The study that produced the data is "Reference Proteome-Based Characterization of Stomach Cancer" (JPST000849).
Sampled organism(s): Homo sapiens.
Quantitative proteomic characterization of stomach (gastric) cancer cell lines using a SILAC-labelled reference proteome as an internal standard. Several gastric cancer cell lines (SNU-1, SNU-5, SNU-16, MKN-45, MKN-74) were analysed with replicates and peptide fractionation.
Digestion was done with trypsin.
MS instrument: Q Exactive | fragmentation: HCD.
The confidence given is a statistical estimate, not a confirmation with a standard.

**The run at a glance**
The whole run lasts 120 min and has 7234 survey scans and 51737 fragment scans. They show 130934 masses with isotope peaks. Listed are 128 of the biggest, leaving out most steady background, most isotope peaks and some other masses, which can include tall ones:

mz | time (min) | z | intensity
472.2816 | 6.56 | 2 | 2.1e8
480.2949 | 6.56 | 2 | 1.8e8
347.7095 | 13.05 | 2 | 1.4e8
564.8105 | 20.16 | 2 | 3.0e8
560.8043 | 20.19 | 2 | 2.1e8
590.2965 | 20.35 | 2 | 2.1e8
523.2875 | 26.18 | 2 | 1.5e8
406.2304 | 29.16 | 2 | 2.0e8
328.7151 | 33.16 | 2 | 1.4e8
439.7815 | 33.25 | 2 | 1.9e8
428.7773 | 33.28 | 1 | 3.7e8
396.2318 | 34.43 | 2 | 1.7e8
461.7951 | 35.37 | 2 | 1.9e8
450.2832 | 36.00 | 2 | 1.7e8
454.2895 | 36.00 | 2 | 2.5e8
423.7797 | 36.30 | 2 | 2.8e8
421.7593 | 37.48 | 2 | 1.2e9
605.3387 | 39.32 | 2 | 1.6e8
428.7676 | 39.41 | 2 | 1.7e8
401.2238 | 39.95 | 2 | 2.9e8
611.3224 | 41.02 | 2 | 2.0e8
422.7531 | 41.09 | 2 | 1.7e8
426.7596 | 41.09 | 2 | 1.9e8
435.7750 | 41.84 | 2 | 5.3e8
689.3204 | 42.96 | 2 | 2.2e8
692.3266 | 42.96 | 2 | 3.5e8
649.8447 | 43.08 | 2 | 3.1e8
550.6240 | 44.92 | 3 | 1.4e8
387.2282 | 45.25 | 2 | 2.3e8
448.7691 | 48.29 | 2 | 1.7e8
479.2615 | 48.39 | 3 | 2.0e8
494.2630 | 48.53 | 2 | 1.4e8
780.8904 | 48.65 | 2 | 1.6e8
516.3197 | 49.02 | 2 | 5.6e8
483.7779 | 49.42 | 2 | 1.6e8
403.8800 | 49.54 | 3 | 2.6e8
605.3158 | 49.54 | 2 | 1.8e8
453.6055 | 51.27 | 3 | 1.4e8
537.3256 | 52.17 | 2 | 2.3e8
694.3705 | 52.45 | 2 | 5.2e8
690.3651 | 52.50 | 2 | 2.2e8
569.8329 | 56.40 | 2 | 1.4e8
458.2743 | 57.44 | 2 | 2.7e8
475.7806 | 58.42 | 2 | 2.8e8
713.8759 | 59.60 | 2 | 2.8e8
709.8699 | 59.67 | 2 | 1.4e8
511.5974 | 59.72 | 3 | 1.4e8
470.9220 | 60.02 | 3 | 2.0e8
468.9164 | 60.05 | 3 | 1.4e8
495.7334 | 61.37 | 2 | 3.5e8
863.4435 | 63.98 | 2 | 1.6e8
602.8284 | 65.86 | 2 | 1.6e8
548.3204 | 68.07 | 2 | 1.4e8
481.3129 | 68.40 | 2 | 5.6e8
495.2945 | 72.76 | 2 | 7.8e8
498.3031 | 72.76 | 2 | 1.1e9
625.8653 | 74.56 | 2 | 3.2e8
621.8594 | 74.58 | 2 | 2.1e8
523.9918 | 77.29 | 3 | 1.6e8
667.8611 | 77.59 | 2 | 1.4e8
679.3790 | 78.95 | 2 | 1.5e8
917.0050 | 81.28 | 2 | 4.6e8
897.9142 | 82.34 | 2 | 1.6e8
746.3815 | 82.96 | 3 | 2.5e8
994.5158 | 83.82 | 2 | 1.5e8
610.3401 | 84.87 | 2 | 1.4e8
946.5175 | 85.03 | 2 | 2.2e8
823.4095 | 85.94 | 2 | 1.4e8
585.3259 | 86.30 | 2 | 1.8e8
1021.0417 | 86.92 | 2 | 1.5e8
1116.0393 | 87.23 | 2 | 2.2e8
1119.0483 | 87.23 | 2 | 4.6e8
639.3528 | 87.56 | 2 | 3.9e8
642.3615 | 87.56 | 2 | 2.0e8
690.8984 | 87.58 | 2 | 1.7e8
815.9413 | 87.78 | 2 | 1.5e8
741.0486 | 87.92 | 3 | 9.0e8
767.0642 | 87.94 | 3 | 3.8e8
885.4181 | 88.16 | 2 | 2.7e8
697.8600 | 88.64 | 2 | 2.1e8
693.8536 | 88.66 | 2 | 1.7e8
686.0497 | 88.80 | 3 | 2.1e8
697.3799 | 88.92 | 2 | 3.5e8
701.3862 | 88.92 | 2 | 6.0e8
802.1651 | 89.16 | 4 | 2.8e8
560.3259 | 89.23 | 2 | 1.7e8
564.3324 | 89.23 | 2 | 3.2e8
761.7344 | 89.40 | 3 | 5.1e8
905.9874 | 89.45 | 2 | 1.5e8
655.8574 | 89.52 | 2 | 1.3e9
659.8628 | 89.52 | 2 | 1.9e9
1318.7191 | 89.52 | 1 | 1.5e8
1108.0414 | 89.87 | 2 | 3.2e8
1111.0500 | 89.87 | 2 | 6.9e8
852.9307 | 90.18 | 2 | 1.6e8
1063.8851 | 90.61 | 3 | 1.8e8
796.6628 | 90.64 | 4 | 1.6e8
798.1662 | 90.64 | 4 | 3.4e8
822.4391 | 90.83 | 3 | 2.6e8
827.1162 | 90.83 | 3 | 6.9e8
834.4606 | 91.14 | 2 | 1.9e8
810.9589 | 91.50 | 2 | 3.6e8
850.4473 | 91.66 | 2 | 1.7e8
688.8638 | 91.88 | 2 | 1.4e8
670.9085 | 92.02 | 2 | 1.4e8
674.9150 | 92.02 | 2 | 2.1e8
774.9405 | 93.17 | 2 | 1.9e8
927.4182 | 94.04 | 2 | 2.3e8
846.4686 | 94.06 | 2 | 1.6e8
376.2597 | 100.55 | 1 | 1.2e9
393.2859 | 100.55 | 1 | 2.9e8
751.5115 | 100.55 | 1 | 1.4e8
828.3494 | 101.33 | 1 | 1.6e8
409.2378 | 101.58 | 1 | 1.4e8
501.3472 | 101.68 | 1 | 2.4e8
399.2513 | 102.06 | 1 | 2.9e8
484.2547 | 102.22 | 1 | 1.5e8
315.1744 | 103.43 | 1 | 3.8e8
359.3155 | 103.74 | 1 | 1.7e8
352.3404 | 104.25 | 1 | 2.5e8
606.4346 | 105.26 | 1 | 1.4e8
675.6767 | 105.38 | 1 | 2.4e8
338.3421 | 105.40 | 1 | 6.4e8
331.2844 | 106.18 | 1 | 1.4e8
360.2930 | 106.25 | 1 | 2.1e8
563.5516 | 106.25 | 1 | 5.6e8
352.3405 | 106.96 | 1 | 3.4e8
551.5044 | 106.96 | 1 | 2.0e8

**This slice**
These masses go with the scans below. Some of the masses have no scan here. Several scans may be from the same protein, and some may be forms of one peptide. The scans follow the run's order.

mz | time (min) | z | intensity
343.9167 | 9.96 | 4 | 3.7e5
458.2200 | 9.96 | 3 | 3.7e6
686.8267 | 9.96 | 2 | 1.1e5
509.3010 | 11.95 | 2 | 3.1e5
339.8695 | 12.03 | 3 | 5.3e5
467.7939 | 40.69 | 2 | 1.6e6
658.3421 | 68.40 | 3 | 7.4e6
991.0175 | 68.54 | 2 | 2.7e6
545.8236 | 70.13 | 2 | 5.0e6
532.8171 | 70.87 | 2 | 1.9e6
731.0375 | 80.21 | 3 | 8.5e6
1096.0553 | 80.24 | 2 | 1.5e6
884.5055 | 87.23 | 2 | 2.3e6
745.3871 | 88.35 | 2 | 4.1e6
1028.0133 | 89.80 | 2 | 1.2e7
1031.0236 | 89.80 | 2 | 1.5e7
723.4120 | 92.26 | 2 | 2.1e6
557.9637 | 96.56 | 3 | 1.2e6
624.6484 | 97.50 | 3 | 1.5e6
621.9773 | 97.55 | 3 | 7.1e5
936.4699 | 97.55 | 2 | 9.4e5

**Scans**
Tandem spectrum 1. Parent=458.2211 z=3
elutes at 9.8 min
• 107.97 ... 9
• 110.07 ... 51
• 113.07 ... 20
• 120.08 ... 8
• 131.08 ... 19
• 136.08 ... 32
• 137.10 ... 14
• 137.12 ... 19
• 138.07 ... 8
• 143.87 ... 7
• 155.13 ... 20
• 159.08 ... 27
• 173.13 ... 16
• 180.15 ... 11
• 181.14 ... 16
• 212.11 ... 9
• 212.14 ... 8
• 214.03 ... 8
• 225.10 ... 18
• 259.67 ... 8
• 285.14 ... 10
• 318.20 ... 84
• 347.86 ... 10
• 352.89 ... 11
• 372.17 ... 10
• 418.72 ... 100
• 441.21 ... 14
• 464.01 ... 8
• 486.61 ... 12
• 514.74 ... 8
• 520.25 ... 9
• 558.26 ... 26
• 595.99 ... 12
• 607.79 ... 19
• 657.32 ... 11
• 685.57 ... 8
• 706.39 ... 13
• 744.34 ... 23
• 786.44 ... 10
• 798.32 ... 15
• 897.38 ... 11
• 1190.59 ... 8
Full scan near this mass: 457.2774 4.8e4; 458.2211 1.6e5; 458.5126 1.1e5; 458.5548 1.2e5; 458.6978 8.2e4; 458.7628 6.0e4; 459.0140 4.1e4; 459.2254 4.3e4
Matched peaks:
181.14	y1 +R[Label:13C(6)]
318.20	y2 +H
520.25	y4 +SD
657.32	y5 +H
744.34	y6 +S
441.21	y7(2+) +H
514.74	y8(2+) +F
558.26	y9(2+) +S
607.79	y10(2+) +V
159.08	b2 +GT
131.08	a2
225.10	HS internal
285.14	FH internal
110.07	immonium H
120.08	immonium F
Ranked matches:
1) GTVSFHSHSDHR[Label:13C(6)] (99%)

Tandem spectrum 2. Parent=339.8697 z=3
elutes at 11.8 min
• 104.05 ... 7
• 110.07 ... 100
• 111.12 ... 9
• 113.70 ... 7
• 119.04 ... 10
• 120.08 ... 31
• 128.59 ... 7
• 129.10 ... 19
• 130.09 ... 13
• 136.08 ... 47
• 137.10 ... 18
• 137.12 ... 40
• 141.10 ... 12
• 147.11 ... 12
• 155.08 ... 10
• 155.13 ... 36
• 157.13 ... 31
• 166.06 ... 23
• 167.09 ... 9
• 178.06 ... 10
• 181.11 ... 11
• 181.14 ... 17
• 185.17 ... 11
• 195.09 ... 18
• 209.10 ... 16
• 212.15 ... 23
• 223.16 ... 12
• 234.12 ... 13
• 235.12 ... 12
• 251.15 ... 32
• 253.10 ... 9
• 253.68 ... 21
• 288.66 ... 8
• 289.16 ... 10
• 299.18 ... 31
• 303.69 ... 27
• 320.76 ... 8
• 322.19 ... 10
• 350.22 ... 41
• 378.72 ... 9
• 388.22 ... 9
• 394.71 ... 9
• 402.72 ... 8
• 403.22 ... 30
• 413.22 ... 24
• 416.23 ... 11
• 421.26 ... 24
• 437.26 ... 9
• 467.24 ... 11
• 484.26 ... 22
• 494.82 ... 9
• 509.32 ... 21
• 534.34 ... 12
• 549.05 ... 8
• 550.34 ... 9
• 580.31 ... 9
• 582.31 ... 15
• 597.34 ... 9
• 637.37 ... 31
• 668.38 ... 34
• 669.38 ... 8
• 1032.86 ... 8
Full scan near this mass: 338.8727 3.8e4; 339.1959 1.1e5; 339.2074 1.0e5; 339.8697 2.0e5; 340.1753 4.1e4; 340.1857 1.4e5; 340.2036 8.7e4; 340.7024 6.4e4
Matched peaks:
155.13	y1 +K[Label:13C(6)15N(2)]
212.15	y2 +G
299.18	y3 +S
413.22	y4 +N
484.26	y5 +A
597.34	y6 +I
668.38	y7 +A
403.22	y8(2+) +H
350.22	b3 +VIH
421.26	b4 +A
534.34	b5 +I
137.12	y1-18
467.24	y5-17
234.12	y5-17(2+)
580.31	y6-17
394.71	y8-17(2+)
185.17	a2
322.19	IHA internal
110.07	immonium H
Ranked matches:
1) VIHAIANSGK[Label:13C(6)15N(2)] (99%)

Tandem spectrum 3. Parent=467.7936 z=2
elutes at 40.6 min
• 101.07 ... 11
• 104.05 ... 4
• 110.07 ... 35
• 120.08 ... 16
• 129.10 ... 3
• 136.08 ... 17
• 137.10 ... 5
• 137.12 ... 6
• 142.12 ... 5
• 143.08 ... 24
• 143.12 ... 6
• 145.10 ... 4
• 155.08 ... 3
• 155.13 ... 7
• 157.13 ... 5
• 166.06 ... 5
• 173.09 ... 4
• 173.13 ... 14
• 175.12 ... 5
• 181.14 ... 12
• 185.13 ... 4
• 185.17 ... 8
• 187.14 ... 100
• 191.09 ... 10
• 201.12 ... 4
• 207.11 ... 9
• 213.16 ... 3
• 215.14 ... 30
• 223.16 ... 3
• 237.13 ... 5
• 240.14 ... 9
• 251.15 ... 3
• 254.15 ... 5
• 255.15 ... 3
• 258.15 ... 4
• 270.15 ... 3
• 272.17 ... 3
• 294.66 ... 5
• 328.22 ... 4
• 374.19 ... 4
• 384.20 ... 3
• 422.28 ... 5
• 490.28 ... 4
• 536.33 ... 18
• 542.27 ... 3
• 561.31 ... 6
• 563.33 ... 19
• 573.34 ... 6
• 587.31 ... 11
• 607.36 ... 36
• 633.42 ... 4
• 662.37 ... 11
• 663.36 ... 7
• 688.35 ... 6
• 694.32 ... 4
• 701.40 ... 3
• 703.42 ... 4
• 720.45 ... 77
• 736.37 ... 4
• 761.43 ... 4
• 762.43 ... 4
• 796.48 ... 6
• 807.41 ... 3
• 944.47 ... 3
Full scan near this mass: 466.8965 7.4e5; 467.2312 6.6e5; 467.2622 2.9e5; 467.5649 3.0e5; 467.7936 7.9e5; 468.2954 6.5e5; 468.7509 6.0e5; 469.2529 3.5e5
Matched peaks:
181.14	y1 +R[Label:13C(6)]
422.28	y4 +GAL
536.33	y5 +N
607.36	y6 +A
720.45	y7 +L
215.14	b2 +TI
328.22	b3 +L
703.42	y7-17
187.14	a2
157.13	LA-28 internal
185.13	LA internal
Ranked matches:
1) TILANGALR[Label:13C(6)] (99%)

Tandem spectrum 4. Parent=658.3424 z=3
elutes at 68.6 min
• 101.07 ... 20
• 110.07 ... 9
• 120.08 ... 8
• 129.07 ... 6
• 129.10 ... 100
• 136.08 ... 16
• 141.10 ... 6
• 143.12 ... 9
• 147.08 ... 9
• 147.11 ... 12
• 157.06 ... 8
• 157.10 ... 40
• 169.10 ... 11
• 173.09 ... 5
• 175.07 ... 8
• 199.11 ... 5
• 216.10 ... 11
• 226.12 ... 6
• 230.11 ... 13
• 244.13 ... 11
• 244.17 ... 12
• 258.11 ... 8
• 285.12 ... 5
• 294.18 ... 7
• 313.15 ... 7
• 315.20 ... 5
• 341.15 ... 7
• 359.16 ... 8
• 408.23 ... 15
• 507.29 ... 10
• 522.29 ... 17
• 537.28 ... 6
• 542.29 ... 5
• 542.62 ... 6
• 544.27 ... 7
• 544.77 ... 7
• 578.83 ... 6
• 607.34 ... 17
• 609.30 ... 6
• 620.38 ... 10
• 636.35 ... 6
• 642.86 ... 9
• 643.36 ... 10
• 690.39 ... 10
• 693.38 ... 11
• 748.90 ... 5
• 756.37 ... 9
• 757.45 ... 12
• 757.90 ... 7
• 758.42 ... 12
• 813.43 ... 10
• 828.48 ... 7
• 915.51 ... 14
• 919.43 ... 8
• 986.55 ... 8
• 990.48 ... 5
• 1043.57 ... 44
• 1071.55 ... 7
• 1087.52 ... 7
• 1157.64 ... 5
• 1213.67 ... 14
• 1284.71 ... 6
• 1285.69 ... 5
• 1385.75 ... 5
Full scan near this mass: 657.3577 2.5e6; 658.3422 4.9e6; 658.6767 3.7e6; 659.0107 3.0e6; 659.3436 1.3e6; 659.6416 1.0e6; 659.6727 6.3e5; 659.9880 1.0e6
Matched peaks:
147.11	y1 +K
294.18	y2 +F
408.23	y3 +N
507.29	y4 +V
620.38	y5 +L
828.48	y7 +AH
915.51	y8 +S
986.55	y9 +A
1043.57	y10 +G
522.29	y10(2+)
578.83	y11(2+) +I
1213.67	y12 +G
607.34	y12(2+)
1284.71	y13 +A
642.86	y13(2+)
1385.75	y14 +T
693.38	y14(2+)
757.90	y15(2+) +E
157.10	b2 +GV
244.13	b3 +S
748.90	y15-18(2+)
813.43	y16-17(2+)
226.12	b3-18
313.15	b4-18
129.10	a2
129.07	AG internal
147.08	SS-28 internal
157.06	SS-18 internal
173.09	TA internal
175.07	SS internal
216.10	SQ internal
230.11	TAG internal
258.11	QE internal
341.15	QET-18 internal
359.16	QET internal
101.07	immonium Q
110.07	immonium H
120.08	immonium F
643.36	y13(2+) iso1
Ranked matches:
1) GVSSQETAGIGASAHLVNFK (99%)

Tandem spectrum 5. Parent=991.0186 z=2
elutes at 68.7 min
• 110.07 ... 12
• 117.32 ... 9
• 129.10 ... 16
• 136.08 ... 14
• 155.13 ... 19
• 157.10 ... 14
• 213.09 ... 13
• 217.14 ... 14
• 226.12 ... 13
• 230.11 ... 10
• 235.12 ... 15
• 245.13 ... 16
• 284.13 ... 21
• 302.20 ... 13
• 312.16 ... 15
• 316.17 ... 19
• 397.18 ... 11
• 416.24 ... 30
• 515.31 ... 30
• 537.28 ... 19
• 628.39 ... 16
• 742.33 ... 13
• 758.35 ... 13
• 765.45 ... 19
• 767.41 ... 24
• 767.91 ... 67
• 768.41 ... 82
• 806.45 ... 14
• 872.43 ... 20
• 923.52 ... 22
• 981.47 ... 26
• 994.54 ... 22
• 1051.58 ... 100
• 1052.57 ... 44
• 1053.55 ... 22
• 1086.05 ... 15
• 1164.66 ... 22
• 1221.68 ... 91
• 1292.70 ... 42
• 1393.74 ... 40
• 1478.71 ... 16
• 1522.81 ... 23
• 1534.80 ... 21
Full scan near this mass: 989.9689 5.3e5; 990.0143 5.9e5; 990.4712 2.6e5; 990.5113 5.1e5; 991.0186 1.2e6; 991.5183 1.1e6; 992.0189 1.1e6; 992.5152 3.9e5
Against scan 4, this peptide measures about 8.02 Da heavier. Shared peaks include that scan's b2. Shifted by that mass: scan 4's y1 to 155.13, y2 to 302.20, y3 to 416.24, y4 to 515.31, y5 to 628.39.
Matched peaks:
155.13	y1 +K[Label:13C(6)15N(2)]
302.20	y2 +F
416.24	y3 +N
515.31	y4 +V
628.39	y5 +L
765.45	y6 +H
923.52	y8 +SA
994.54	y9 +A
1051.58	y10 +G
1164.66	y11 +I
1221.68	y12 +G
1292.70	y13 +A
1393.74	y14 +T
1522.81	y15 +E
157.10	b2 +GV
226.12	b3-18
742.33	b8-18
129.10	a2
230.11	TAG internal
110.07	immonium H
Ranked matches:
1) GVSSQETAGIGASAHLVNFK[Label:13C(6)15N(2)] (99%)

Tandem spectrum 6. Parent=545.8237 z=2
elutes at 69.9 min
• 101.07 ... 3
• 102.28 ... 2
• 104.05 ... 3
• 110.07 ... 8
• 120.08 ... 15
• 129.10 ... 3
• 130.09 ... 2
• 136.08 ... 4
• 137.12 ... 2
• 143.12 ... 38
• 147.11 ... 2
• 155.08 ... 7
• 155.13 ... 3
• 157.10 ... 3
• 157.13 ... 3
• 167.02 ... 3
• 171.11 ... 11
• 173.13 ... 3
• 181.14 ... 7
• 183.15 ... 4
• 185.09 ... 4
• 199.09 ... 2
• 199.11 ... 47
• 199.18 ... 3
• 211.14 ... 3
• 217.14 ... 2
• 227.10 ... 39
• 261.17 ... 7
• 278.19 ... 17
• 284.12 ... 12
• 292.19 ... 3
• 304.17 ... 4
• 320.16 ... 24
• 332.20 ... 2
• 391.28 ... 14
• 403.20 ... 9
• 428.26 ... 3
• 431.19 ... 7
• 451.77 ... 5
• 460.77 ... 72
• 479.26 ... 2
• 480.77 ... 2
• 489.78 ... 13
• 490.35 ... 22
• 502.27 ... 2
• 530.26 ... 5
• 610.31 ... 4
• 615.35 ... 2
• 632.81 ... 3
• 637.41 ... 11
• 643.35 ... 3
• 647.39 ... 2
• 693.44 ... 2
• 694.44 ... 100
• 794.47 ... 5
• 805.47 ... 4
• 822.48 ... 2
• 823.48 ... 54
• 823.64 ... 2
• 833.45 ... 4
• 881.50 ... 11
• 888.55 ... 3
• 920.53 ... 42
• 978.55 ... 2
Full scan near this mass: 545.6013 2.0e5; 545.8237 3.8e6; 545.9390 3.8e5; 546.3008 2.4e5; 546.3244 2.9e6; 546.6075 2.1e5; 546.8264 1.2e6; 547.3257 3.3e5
Matched peaks:
181.14	y1 +R[Label:13C(6)]
278.19	y2 +P
391.28	y3 +I
490.35	y4 +V
637.41	y5 +F
694.44	y6 +G
823.48	y7 +E
920.53	y8 +P
460.77	y8(2+)
171.11	b2 +AV
261.17	y2-17
805.47	y7-18
451.77	y8-18(2+)
143.12	a2
183.15	IP-28 internal
199.11	PE-28 internal
211.14	IP internal
227.10	PE internal
284.12	PEG internal
304.17	GFV internal
431.19	PEGF internal
530.26	PEGFV internal
643.35	PEGFVI internal
120.08	immonium F
Ranked matches:
1) AVPEGFVIPR[Label:13C(6)] (99%)

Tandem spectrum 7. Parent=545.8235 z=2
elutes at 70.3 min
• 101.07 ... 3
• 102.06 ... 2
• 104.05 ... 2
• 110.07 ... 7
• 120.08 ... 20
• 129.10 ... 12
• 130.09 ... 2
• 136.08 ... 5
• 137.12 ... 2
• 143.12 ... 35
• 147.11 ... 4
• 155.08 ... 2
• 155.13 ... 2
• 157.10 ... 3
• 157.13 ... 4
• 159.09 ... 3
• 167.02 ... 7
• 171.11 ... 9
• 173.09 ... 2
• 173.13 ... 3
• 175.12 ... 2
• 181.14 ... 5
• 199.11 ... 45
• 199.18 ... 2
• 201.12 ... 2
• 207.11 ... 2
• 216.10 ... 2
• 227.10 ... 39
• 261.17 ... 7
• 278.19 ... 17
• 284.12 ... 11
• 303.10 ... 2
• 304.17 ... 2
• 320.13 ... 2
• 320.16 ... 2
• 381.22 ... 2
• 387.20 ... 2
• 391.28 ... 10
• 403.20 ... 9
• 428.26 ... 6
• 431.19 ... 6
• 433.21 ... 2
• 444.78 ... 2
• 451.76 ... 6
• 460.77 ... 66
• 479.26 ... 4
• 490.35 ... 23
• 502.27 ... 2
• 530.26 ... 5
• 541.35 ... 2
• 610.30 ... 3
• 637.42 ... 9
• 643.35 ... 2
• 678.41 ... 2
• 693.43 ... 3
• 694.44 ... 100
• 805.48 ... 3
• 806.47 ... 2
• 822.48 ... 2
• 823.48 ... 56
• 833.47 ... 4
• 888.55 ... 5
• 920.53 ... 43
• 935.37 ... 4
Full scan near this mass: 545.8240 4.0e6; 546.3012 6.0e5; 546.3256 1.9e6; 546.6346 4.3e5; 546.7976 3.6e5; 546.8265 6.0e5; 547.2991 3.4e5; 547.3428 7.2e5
The same precursor as scan 6 and at about the same time. The peaks in common include that scan's y2, y3, y4, y5, y6, y7, y8 and y8(2+).
Matched peaks:
181.14	y1 +R[Label:13C(6)]
278.19	y2 +P
391.28	y3 +I
490.35	y4 +V
637.42	y5 +F
694.44	y6 +G
823.48	y7 +E
920.53	y8 +P
460.77	y8(2+)
171.11	b2 +AV
261.17	y2-17
451.76	y8-18(2+)
143.12	a2
199.11	PE-28 internal
227.10	PE internal
284.12	PEG internal
304.17	GFV internal
431.19	PEGF internal
433.21	EGFV internal
530.26	PEGFV internal
643.35	PEGFVI internal
102.06	immonium E
120.08	immonium F
Ranked matches:
1) AVPEGFVIPR[Label:13C(6)] (99%)

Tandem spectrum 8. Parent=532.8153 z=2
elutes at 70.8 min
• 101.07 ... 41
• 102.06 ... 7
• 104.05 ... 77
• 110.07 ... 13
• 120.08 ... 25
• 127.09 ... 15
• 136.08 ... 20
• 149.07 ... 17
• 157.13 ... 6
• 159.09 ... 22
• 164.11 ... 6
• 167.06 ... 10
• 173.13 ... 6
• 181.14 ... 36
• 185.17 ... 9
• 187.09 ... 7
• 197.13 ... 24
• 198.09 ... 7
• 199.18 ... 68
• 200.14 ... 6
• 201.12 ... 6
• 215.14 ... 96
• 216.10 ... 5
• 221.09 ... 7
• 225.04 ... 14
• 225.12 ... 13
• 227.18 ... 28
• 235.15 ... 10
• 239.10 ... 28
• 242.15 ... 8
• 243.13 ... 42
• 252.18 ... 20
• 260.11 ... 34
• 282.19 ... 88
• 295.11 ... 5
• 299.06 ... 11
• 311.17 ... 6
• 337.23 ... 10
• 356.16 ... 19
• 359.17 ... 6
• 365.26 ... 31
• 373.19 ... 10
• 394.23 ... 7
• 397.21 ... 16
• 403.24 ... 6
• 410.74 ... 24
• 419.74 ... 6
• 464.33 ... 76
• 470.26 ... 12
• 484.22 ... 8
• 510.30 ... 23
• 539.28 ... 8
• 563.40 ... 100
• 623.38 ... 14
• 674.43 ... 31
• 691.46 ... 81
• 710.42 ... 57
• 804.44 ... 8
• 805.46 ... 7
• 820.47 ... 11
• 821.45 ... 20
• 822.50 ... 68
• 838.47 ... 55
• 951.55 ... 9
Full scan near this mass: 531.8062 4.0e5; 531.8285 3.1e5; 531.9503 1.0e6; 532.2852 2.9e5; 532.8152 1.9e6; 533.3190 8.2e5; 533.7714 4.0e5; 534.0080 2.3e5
Matched peaks:
181.14	y1 +R[Label:13C(6)]
252.18	y2 +A
365.26	y3 +L
464.33	y4 +V
563.40	y5 +V
691.46	y6 +Q
822.50	y7 +M
243.13	b2 +EL
164.11	y1-17
674.43	y6-17
403.24	y7-17(2+)
225.12	b2-18
356.16	b3-18
484.22	b4-18
102.06	a1
215.14	a2
260.11	MQ internal
359.17	MQV internal
373.19	LMQ internal
101.07	immonium Q
104.05	immonium M
Ranked matches:
1) ELMQVVLAR[Label:13C(6)] (99%)

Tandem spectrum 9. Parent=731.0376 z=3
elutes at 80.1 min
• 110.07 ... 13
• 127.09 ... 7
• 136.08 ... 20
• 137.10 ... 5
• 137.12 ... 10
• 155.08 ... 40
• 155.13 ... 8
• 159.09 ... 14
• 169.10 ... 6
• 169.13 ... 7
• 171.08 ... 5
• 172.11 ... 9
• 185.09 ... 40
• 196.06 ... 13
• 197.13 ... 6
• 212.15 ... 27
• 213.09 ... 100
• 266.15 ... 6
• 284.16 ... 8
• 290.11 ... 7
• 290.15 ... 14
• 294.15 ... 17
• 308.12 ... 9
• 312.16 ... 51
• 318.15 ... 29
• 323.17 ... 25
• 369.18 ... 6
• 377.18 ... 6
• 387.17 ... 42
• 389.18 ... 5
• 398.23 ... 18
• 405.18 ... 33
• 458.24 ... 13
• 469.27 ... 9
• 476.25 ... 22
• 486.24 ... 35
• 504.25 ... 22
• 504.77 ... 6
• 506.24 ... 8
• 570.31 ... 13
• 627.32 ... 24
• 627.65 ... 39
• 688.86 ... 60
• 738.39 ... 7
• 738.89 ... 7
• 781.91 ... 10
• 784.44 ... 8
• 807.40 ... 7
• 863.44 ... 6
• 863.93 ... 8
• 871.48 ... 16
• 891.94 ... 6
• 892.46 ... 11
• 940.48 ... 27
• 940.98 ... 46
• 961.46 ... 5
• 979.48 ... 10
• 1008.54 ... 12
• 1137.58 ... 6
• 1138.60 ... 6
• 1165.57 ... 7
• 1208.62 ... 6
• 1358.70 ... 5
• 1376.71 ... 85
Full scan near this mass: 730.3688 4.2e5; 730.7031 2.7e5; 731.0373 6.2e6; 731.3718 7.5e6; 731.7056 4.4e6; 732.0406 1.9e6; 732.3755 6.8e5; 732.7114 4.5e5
Matched peaks:
155.13	y1 +K[Label:13C(6)15N(2)]
212.15	y2 +G
398.23	y3 +W
469.27	y4 +A
570.31	y5 +T
784.44	y7 +TI
871.48	y8 +S
1008.54	y9 +H
504.77	y9(2+)
1137.58	y10 +E
1208.62	y11 +A
1376.71	y13 +PA
688.86	y13(2+)
738.39	y14(2+) +V
781.91	y15(2+) +S
863.44	y16(2+) +Y
891.94	y17(2+) +G
940.48	y18(2+) +P
627.32	y18(3+)
213.09	b2 +DP
312.16	b3 +V
137.12	y1-18
1358.70	y13-18
294.15	b3-18
1165.57	b12-18
185.09	a2
284.16	a3
127.09	PG-28 internal
155.08	PG internal
169.10	PA internal
169.13	PV-28 internal
197.13	PV internal
290.11	GYS-18 internal
308.12	GYS internal
318.15	PGY internal
369.18	PAAE internal
405.18	PGYS internal
504.25	PGYSV internal
506.24	PAAEH internal
110.07	immonium H
136.08	immonium Y
159.09	immonium W
627.65	y18(3+) iso1
738.89	y14(2+) iso1
940.98	y18(2+) iso1
Ranked matches:
1) DPVPGYSVPAAEHSTITAWGK[Label:13C(6)15N(2)] (99%)

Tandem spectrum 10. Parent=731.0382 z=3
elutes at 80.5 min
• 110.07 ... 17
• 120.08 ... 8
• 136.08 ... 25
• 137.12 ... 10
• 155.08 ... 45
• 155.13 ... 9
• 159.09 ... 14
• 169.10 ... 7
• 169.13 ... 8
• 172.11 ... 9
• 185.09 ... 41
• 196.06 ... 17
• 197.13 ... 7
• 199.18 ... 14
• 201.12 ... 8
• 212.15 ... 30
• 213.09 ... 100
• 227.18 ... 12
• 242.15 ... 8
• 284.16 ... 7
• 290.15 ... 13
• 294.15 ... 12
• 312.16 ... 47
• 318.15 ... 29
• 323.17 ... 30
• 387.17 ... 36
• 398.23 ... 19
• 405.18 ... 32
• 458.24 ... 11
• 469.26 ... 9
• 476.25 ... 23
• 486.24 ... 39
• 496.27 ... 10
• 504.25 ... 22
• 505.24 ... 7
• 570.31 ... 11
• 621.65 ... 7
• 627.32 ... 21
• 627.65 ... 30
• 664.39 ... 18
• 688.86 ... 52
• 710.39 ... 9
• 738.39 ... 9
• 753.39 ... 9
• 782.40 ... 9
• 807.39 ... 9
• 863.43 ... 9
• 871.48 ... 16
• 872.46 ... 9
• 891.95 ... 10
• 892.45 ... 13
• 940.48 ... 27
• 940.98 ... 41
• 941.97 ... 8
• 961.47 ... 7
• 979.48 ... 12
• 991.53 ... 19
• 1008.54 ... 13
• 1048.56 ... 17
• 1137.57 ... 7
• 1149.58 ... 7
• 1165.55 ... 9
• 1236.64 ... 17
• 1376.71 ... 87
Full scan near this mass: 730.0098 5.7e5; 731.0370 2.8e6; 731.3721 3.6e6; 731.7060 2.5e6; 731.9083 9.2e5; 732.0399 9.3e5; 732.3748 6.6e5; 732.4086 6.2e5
The same precursor as scan 9 and at about the same time. Recurring here: scan 9's y10, y13, y13(2+), y14(2+), y16(2+), y17(2+), y18(2+) and y18(3+).
Matched peaks:
155.13	y1 +K[Label:13C(6)15N(2)]
212.15	y2 +G
398.23	y3 +W
469.26	y4 +A
570.31	y5 +T
871.48	y8 +STI
1008.54	y9 +H
1137.57	y10 +E
1376.71	y13 +PAA
688.86	y13(2+)
738.39	y14(2+) +V
863.43	y16(2+) +YS
891.95	y17(2+) +G
940.48	y18(2+) +P
627.32	y18(3+)
213.09	b2 +DP
312.16	b3 +V
137.12	y1-18
294.15	b3-18
1165.55	b12-18
185.09	a2
284.16	a3
155.08	PG internal
169.10	PA internal
169.13	PV-28 internal
197.13	PV internal
318.15	PGY internal
405.18	PGYS internal
504.25	PGYSV internal
110.07	immonium H
136.08	immonium Y
159.09	immonium W
627.65	y18(3+) iso1
892.45	y17(2+) iso1
940.98	y18(2+) iso1
Ranked matches:
1) DPVPGYSVPAAEHSTITAWGK[Label:13C(6)15N(2)] (99%)

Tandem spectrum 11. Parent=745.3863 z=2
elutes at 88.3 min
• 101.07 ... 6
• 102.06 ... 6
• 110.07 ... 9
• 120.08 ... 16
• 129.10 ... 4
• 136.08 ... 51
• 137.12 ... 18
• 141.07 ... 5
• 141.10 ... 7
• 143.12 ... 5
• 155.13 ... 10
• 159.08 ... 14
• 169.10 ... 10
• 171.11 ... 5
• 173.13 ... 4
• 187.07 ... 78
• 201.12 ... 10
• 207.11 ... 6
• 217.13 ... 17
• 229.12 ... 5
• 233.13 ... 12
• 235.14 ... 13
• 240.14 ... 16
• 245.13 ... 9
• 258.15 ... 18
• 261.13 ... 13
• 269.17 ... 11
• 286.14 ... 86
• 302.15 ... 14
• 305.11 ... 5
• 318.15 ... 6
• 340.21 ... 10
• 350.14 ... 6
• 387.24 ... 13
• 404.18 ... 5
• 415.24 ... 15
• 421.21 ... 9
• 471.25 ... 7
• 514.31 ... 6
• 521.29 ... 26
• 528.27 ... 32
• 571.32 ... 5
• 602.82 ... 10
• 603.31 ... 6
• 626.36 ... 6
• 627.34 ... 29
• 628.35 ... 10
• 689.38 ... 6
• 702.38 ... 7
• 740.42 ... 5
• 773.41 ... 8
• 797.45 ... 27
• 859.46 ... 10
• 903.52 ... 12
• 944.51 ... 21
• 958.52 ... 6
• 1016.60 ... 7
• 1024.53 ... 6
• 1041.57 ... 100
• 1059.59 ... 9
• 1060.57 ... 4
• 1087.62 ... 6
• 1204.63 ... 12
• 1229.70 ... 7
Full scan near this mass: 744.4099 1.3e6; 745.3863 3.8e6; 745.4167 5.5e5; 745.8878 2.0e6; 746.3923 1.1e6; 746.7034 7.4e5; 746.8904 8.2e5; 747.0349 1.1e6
Matched peaks:
155.13	y1 +K[Label:13C(6)15N(2)]
269.17	y2 +N
340.21	y3 +A
471.25	y4 +M
528.27	y5 +G
627.34	y6 +V
797.45	y8 +GI
944.51	y9 +F
1041.57	y10 +P
521.29	y10(2+)
1204.63	y11 +Y
602.82	y11(2+)
187.07	b2 +GE
286.14	b3 +V
137.12	y1-18
159.08	a2
258.15	a3
143.12	GI-28 internal
171.11	GI internal
201.12	EV-28 internal
217.13	PF-28 internal
229.12	EV internal
245.13	PF internal
302.15	PFG internal
415.24	PFGI internal
102.06	immonium E
120.08	immonium F
136.08	immonium Y
Ranked matches:
1) GEVYPFGIVGMANK[Label:13C(6)15N(2)] (99%)

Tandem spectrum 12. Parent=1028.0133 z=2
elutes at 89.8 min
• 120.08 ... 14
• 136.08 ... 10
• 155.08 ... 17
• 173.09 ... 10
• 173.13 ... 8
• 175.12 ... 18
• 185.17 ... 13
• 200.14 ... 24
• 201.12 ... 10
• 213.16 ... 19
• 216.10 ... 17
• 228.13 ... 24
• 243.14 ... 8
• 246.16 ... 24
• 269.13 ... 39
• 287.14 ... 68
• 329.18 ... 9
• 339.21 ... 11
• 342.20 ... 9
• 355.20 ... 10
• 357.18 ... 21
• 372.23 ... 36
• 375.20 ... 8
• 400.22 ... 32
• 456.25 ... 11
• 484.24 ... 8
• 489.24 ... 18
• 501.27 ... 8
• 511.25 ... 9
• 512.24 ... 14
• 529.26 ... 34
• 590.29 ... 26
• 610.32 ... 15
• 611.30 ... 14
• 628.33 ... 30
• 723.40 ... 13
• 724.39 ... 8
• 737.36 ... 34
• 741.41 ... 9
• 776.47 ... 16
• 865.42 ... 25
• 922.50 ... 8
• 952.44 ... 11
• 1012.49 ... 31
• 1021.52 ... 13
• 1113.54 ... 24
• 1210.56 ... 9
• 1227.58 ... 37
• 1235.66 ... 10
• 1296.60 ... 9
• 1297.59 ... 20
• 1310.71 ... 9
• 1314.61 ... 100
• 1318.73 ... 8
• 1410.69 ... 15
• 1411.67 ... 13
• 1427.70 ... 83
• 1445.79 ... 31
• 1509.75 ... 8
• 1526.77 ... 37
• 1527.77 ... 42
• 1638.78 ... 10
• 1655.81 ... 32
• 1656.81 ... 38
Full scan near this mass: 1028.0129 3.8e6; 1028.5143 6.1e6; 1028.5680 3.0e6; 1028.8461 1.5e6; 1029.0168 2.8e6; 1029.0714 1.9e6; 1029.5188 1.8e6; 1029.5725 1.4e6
Matched peaks:
175.12	y1 +R
246.16	y2 +A
375.20	y3 +E
489.24	y4 +N
590.29	y5 +T
737.36	y6 +F
865.42	y7 +Q
1012.49	y8 +F
1113.54	y9 +T
1227.58	y10 +N
1314.61	y11 +S
1427.70	y12 +L
1526.77	y13 +V
1655.81	y14 +E
173.09	b2 +AT
287.14	b3 +N
400.22	b4 +I
529.26	b5 +E
628.33	b6 +V
741.41	b7 +L
1210.56	y10-17
1296.60	y11-18
1297.59	y11-17
1509.75	y13-17
1638.78	y14-17
155.08	b2-18
269.13	b3-18
511.25	b5-18
512.24	b5-17
610.32	b6-18
611.30	b6-17
723.40	b7-18
724.39	b7-17
372.23	a4
501.27	a5
173.13	LS-28 internal
185.17	VL-28 internal
200.14	NI-28 internal
201.12	LS internal
213.16	VL internal
216.10	TN internal
228.13	NI internal
243.14	IE internal
329.18	TNI internal
342.20	IEV internal
357.18	NIE internal
456.25	NIEV internal
120.08	immonium F
1527.77	y13 iso1
1656.81	y14 iso1
Ranked matches:
1) ATNIEVLSNTFQFTNEAR (99%)

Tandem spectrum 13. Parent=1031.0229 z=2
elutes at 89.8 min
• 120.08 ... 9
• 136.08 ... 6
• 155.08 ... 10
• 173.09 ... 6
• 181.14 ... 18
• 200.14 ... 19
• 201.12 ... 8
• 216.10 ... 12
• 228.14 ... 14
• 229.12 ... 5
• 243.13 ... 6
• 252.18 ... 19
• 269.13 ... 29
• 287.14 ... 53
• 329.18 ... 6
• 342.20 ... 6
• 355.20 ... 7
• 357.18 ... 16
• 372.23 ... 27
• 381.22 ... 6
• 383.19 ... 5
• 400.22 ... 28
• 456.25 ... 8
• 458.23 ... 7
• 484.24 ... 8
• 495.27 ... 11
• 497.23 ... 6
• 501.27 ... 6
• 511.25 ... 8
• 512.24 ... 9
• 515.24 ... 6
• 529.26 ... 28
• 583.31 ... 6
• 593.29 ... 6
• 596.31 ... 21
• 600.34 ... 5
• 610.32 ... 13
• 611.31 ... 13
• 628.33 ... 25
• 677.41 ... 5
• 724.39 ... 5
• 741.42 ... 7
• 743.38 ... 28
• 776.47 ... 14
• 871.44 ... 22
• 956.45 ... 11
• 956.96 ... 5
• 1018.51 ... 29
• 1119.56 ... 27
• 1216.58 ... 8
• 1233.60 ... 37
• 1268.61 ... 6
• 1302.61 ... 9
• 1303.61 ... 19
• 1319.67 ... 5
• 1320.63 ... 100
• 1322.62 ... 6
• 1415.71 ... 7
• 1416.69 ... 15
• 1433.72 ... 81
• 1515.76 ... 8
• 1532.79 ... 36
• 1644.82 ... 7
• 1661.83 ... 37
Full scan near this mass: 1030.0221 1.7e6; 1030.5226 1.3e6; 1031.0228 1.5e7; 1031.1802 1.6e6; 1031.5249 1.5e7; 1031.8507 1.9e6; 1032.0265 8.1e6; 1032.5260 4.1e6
Compared with scan 12, this peptide measures about 6.02 Da heavier. Shared peaks include that scan's b2, b3, b4, b5, b6 and b7. Shifted by that mass: scan 12's y1 to 181.14, y2 to 252.18, y3 to 381.22, y4 to 495.27, y5 to 596.31.
Matched peaks:
181.14	y1 +R[Label:13C(6)]
252.18	y2 +A
381.22	y3 +E
495.27	y4 +N
596.31	y5 +T
743.38	y6 +F
871.44	y7 +Q
1018.51	y8 +F
1119.56	y9 +T
1233.60	y10 +N
1320.63	y11 +S
1433.72	y12 +L
1532.79	y13 +V
1661.83	y14 +E
173.09	b2 +AT
287.14	b3 +N
400.22	b4 +I
529.26	b5 +E
628.33	b6 +V
741.42	b7 +L
1216.58	y10-17
1302.61	y11-18
1303.61	y11-17
1415.71	y12-18
1416.69	y12-17
1515.76	y13-17
155.08	b2-18
269.13	b3-18
383.19	b4-17
511.25	b5-18
512.24	b5-17
610.32	b6-18
611.31	b6-17
724.39	b7-17
372.23	a4
501.27	a5
600.34	a6
200.14	NI-28 internal
201.12	LS internal
216.10	TN internal
228.14	NI internal
229.12	EV internal
243.13	IE internal
329.18	TNI internal
342.20	IEV internal
357.18	NIE internal
456.25	NIEV internal
458.23	TNIE internal
120.08	immonium F
Ranked matches:
1) ATNIEVLSNTFQFTNEAR[Label:13C(6)] (99%)

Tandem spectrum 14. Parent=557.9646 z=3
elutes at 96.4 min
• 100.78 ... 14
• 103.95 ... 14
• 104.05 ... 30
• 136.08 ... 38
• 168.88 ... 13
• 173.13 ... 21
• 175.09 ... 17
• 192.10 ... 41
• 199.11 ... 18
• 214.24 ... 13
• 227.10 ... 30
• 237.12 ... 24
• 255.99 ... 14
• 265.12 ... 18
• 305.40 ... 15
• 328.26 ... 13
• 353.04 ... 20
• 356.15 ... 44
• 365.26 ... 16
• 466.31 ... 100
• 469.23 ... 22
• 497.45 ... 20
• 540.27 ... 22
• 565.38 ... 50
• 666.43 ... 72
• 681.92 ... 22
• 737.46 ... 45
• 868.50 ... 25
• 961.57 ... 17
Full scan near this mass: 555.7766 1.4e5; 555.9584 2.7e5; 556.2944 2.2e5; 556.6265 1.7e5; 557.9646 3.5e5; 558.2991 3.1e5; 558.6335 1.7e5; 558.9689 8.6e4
Matched peaks:
365.26	y3 +ALR[Label:13C(6)]
466.31	y4 +T
565.38	y5 +V
666.43	y6 +T
737.46	y7 +A
868.50	y8 +M
265.12	b2 +YT
237.12	a2
199.11	TP internal
227.10	PE internal
356.15	PEE internal
540.27	PEEIA internal
104.05	immonium M
136.08	immonium Y
Ranked matches:
1) YTPEEIAMATVTALR[Label:13C(6)] (99%)

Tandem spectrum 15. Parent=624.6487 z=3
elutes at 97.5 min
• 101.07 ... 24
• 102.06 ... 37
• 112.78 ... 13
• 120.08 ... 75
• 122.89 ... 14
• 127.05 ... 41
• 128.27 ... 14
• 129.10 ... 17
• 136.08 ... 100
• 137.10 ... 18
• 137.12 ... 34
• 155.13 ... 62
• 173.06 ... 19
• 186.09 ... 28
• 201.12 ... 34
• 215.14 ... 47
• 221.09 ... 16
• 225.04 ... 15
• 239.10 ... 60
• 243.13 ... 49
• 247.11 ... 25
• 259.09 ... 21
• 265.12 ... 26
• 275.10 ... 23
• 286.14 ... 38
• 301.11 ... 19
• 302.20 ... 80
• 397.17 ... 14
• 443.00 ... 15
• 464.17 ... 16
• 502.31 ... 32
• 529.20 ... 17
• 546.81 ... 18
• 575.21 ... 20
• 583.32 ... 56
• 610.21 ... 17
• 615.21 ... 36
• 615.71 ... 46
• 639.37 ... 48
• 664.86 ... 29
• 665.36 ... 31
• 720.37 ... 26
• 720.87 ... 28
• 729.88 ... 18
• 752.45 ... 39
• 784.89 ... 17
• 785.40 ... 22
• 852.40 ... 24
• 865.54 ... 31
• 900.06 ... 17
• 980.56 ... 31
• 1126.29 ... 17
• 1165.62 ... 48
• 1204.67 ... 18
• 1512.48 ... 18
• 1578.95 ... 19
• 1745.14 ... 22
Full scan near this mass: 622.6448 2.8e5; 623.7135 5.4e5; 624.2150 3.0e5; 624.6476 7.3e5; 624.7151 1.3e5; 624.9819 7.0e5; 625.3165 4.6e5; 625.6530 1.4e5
Matched peaks:
155.13	y1 +K[Label:13C(6)15N(2)]
302.20	y2 +F
502.31	y4 +TV
639.37	y5 +H
752.45	y6 +L
865.54	y7 +L
980.56	y8 +D
583.32	y10(2+) +GQ
664.86	y11(2+) +Y
173.06	b2 +GD
286.14	b3 +L
137.12	y1-18
720.37	y12-18(2+)
720.87	y12-17(2+)
784.89	y13-18(2+)
397.17	b4-18
186.09	GQ internal
201.12	TV internal
215.14	LE-28 internal
243.13	LE internal
259.09	EE internal
301.11	GQD internal
464.17	YGQD internal
101.07	immonium Q
102.06	immonium E
120.08	immonium F
136.08	immonium Y
665.36	y11(2+) iso1
785.40	y13-18(2+) iso1
Ranked matches:
1) GDLEEYGQDLLHTVFK[Label:13C(6)15N(2)] (99%)

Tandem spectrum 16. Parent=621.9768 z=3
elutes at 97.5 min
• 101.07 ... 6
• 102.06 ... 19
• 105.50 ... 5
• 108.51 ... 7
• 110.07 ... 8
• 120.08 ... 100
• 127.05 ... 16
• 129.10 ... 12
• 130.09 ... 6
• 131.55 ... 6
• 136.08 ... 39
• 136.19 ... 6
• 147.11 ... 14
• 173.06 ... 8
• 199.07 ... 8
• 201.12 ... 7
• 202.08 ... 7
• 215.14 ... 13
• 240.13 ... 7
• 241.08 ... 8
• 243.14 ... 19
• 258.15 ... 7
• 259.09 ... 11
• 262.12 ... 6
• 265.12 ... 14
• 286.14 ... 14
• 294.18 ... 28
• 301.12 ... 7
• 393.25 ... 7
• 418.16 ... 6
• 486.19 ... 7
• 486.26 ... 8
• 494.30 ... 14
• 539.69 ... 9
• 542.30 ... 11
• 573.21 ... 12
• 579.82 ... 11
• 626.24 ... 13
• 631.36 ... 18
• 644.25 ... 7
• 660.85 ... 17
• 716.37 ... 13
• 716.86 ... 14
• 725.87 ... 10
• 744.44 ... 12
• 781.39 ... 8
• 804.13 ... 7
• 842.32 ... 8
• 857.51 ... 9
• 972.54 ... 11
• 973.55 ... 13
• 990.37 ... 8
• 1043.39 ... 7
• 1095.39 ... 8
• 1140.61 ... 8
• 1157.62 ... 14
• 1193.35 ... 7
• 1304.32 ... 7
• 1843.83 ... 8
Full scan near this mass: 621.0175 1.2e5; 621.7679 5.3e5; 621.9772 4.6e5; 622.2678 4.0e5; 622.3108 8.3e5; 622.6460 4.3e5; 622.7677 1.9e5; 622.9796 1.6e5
Compared with scan 15, this peptide measures about 8.02 Da lighter. Shared peaks include scan 15's b2 and b3. Moved by the same mass: that scan's y1 to 147.11, y2 to 294.18, y4 to 494.30, y5 to 631.36, y6 to 744.44.
Matched peaks:
147.11	y1 +K
294.18	y2 +F
393.25	y3 +V
494.30	y4 +T
631.36	y5 +H
744.44	y6 +L
972.54	y8 +DL
1157.62	y10 +GQ
660.85	y11(2+) +Y
173.06	b2 +GD
286.14	b3 +L
129.10	y1-18
130.09	y1-17
542.30	y9-17(2+)
1140.61	y10-17
716.37	y12-18(2+)
716.86	y12-17(2+)
781.39	y13-17(2+)
990.37	b9-17
258.15	a3
201.12	TV internal
215.14	LE-28 internal
241.08	EE-18 internal
243.14	LE internal
259.09	EE internal
301.12	GQD internal
101.07	immonium Q
102.06	immonium E
110.07	immonium H
120.08	immonium F
136.08	immonium Y
973.55	y8 iso1
Ranked matches:
1) GDLEEYGQDLLHTVFK (99%)

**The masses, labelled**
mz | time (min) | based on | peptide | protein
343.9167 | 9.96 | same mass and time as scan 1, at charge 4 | GTVSFHSHSDHR[Label:13C(6)] | CSDE1
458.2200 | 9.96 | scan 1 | GTVSFHSHSDHR[Label:13C(6)] | CSDE1
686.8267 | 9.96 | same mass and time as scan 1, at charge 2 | GTVSFHSHSDHR[Label:13C(6)] | CSDE1
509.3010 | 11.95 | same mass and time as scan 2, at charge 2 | VIHAIANSGK[Label:13C(6)15N(2)] | PARN
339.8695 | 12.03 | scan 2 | VIHAIANSGK[Label:13C(6)15N(2)] | PARN
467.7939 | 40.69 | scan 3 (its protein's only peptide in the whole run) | TILANGALR[Label:13C(6)] | EIF2B2 (rests on one peptide)
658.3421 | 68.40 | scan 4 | GVSSQETAGIGASAHLVNFK | NAMPT
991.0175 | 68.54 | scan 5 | GVSSQETAGIGASAHLVNFK[Label:13C(6)15N(2)] | NAMPT
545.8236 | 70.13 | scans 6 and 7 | AVPEGFVIPR[Label:13C(6)] | NAMPT
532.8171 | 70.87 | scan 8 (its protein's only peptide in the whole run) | ELMQVVLAR[Label:13C(6)] | AP1S1 (rests on one peptide)
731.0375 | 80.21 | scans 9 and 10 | DPVPGYSVPAAEHSTITAWGK[Label:13C(6)15N(2)] | NAMPT
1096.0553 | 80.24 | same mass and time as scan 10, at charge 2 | DPVPGYSVPAAEHSTITAWGK[Label:13C(6)15N(2)] | NAMPT
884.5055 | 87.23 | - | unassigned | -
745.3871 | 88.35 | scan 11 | GEVYPFGIVGMANK[Label:13C(6)15N(2)] | CSDE1
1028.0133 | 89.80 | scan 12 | ATNIEVLSNTFQFTNEAR | CSDE1
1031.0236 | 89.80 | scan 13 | ATNIEVLSNTFQFTNEAR[Label:13C(6)] | CSDE1
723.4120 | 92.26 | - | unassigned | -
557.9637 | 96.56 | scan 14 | YTPEEIAMATVTALR[Label:13C(6)] | ALDOC
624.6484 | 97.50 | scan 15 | GDLEEYGQDLLHTVFK[Label:13C(6)15N(2)] | NAMPT
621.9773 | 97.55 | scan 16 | GDLEEYGQDLLHTVFK | NAMPT
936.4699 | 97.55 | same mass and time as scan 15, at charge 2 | GDLEEYGQDLLHTVFK[Label:13C(6)15N(2)] | NAMPT

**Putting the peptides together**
- Scans 1, 11, 12 and 13: 3 peptides of Cold shock domain-containing protein E1 (CSDE1, O75534). These scans cover residues 331-348, 416-427 and 629-642 of its 798 residues.
- Scans 4, 5, 6, 7, 9, 10, 15 and 16: 4 peptides of Nicotinamide phosphoribosyltransferase (NAMPT, P43490). These scans cover residues 118-127, 197-216, 235-255 and 448-463 of its 491 residues.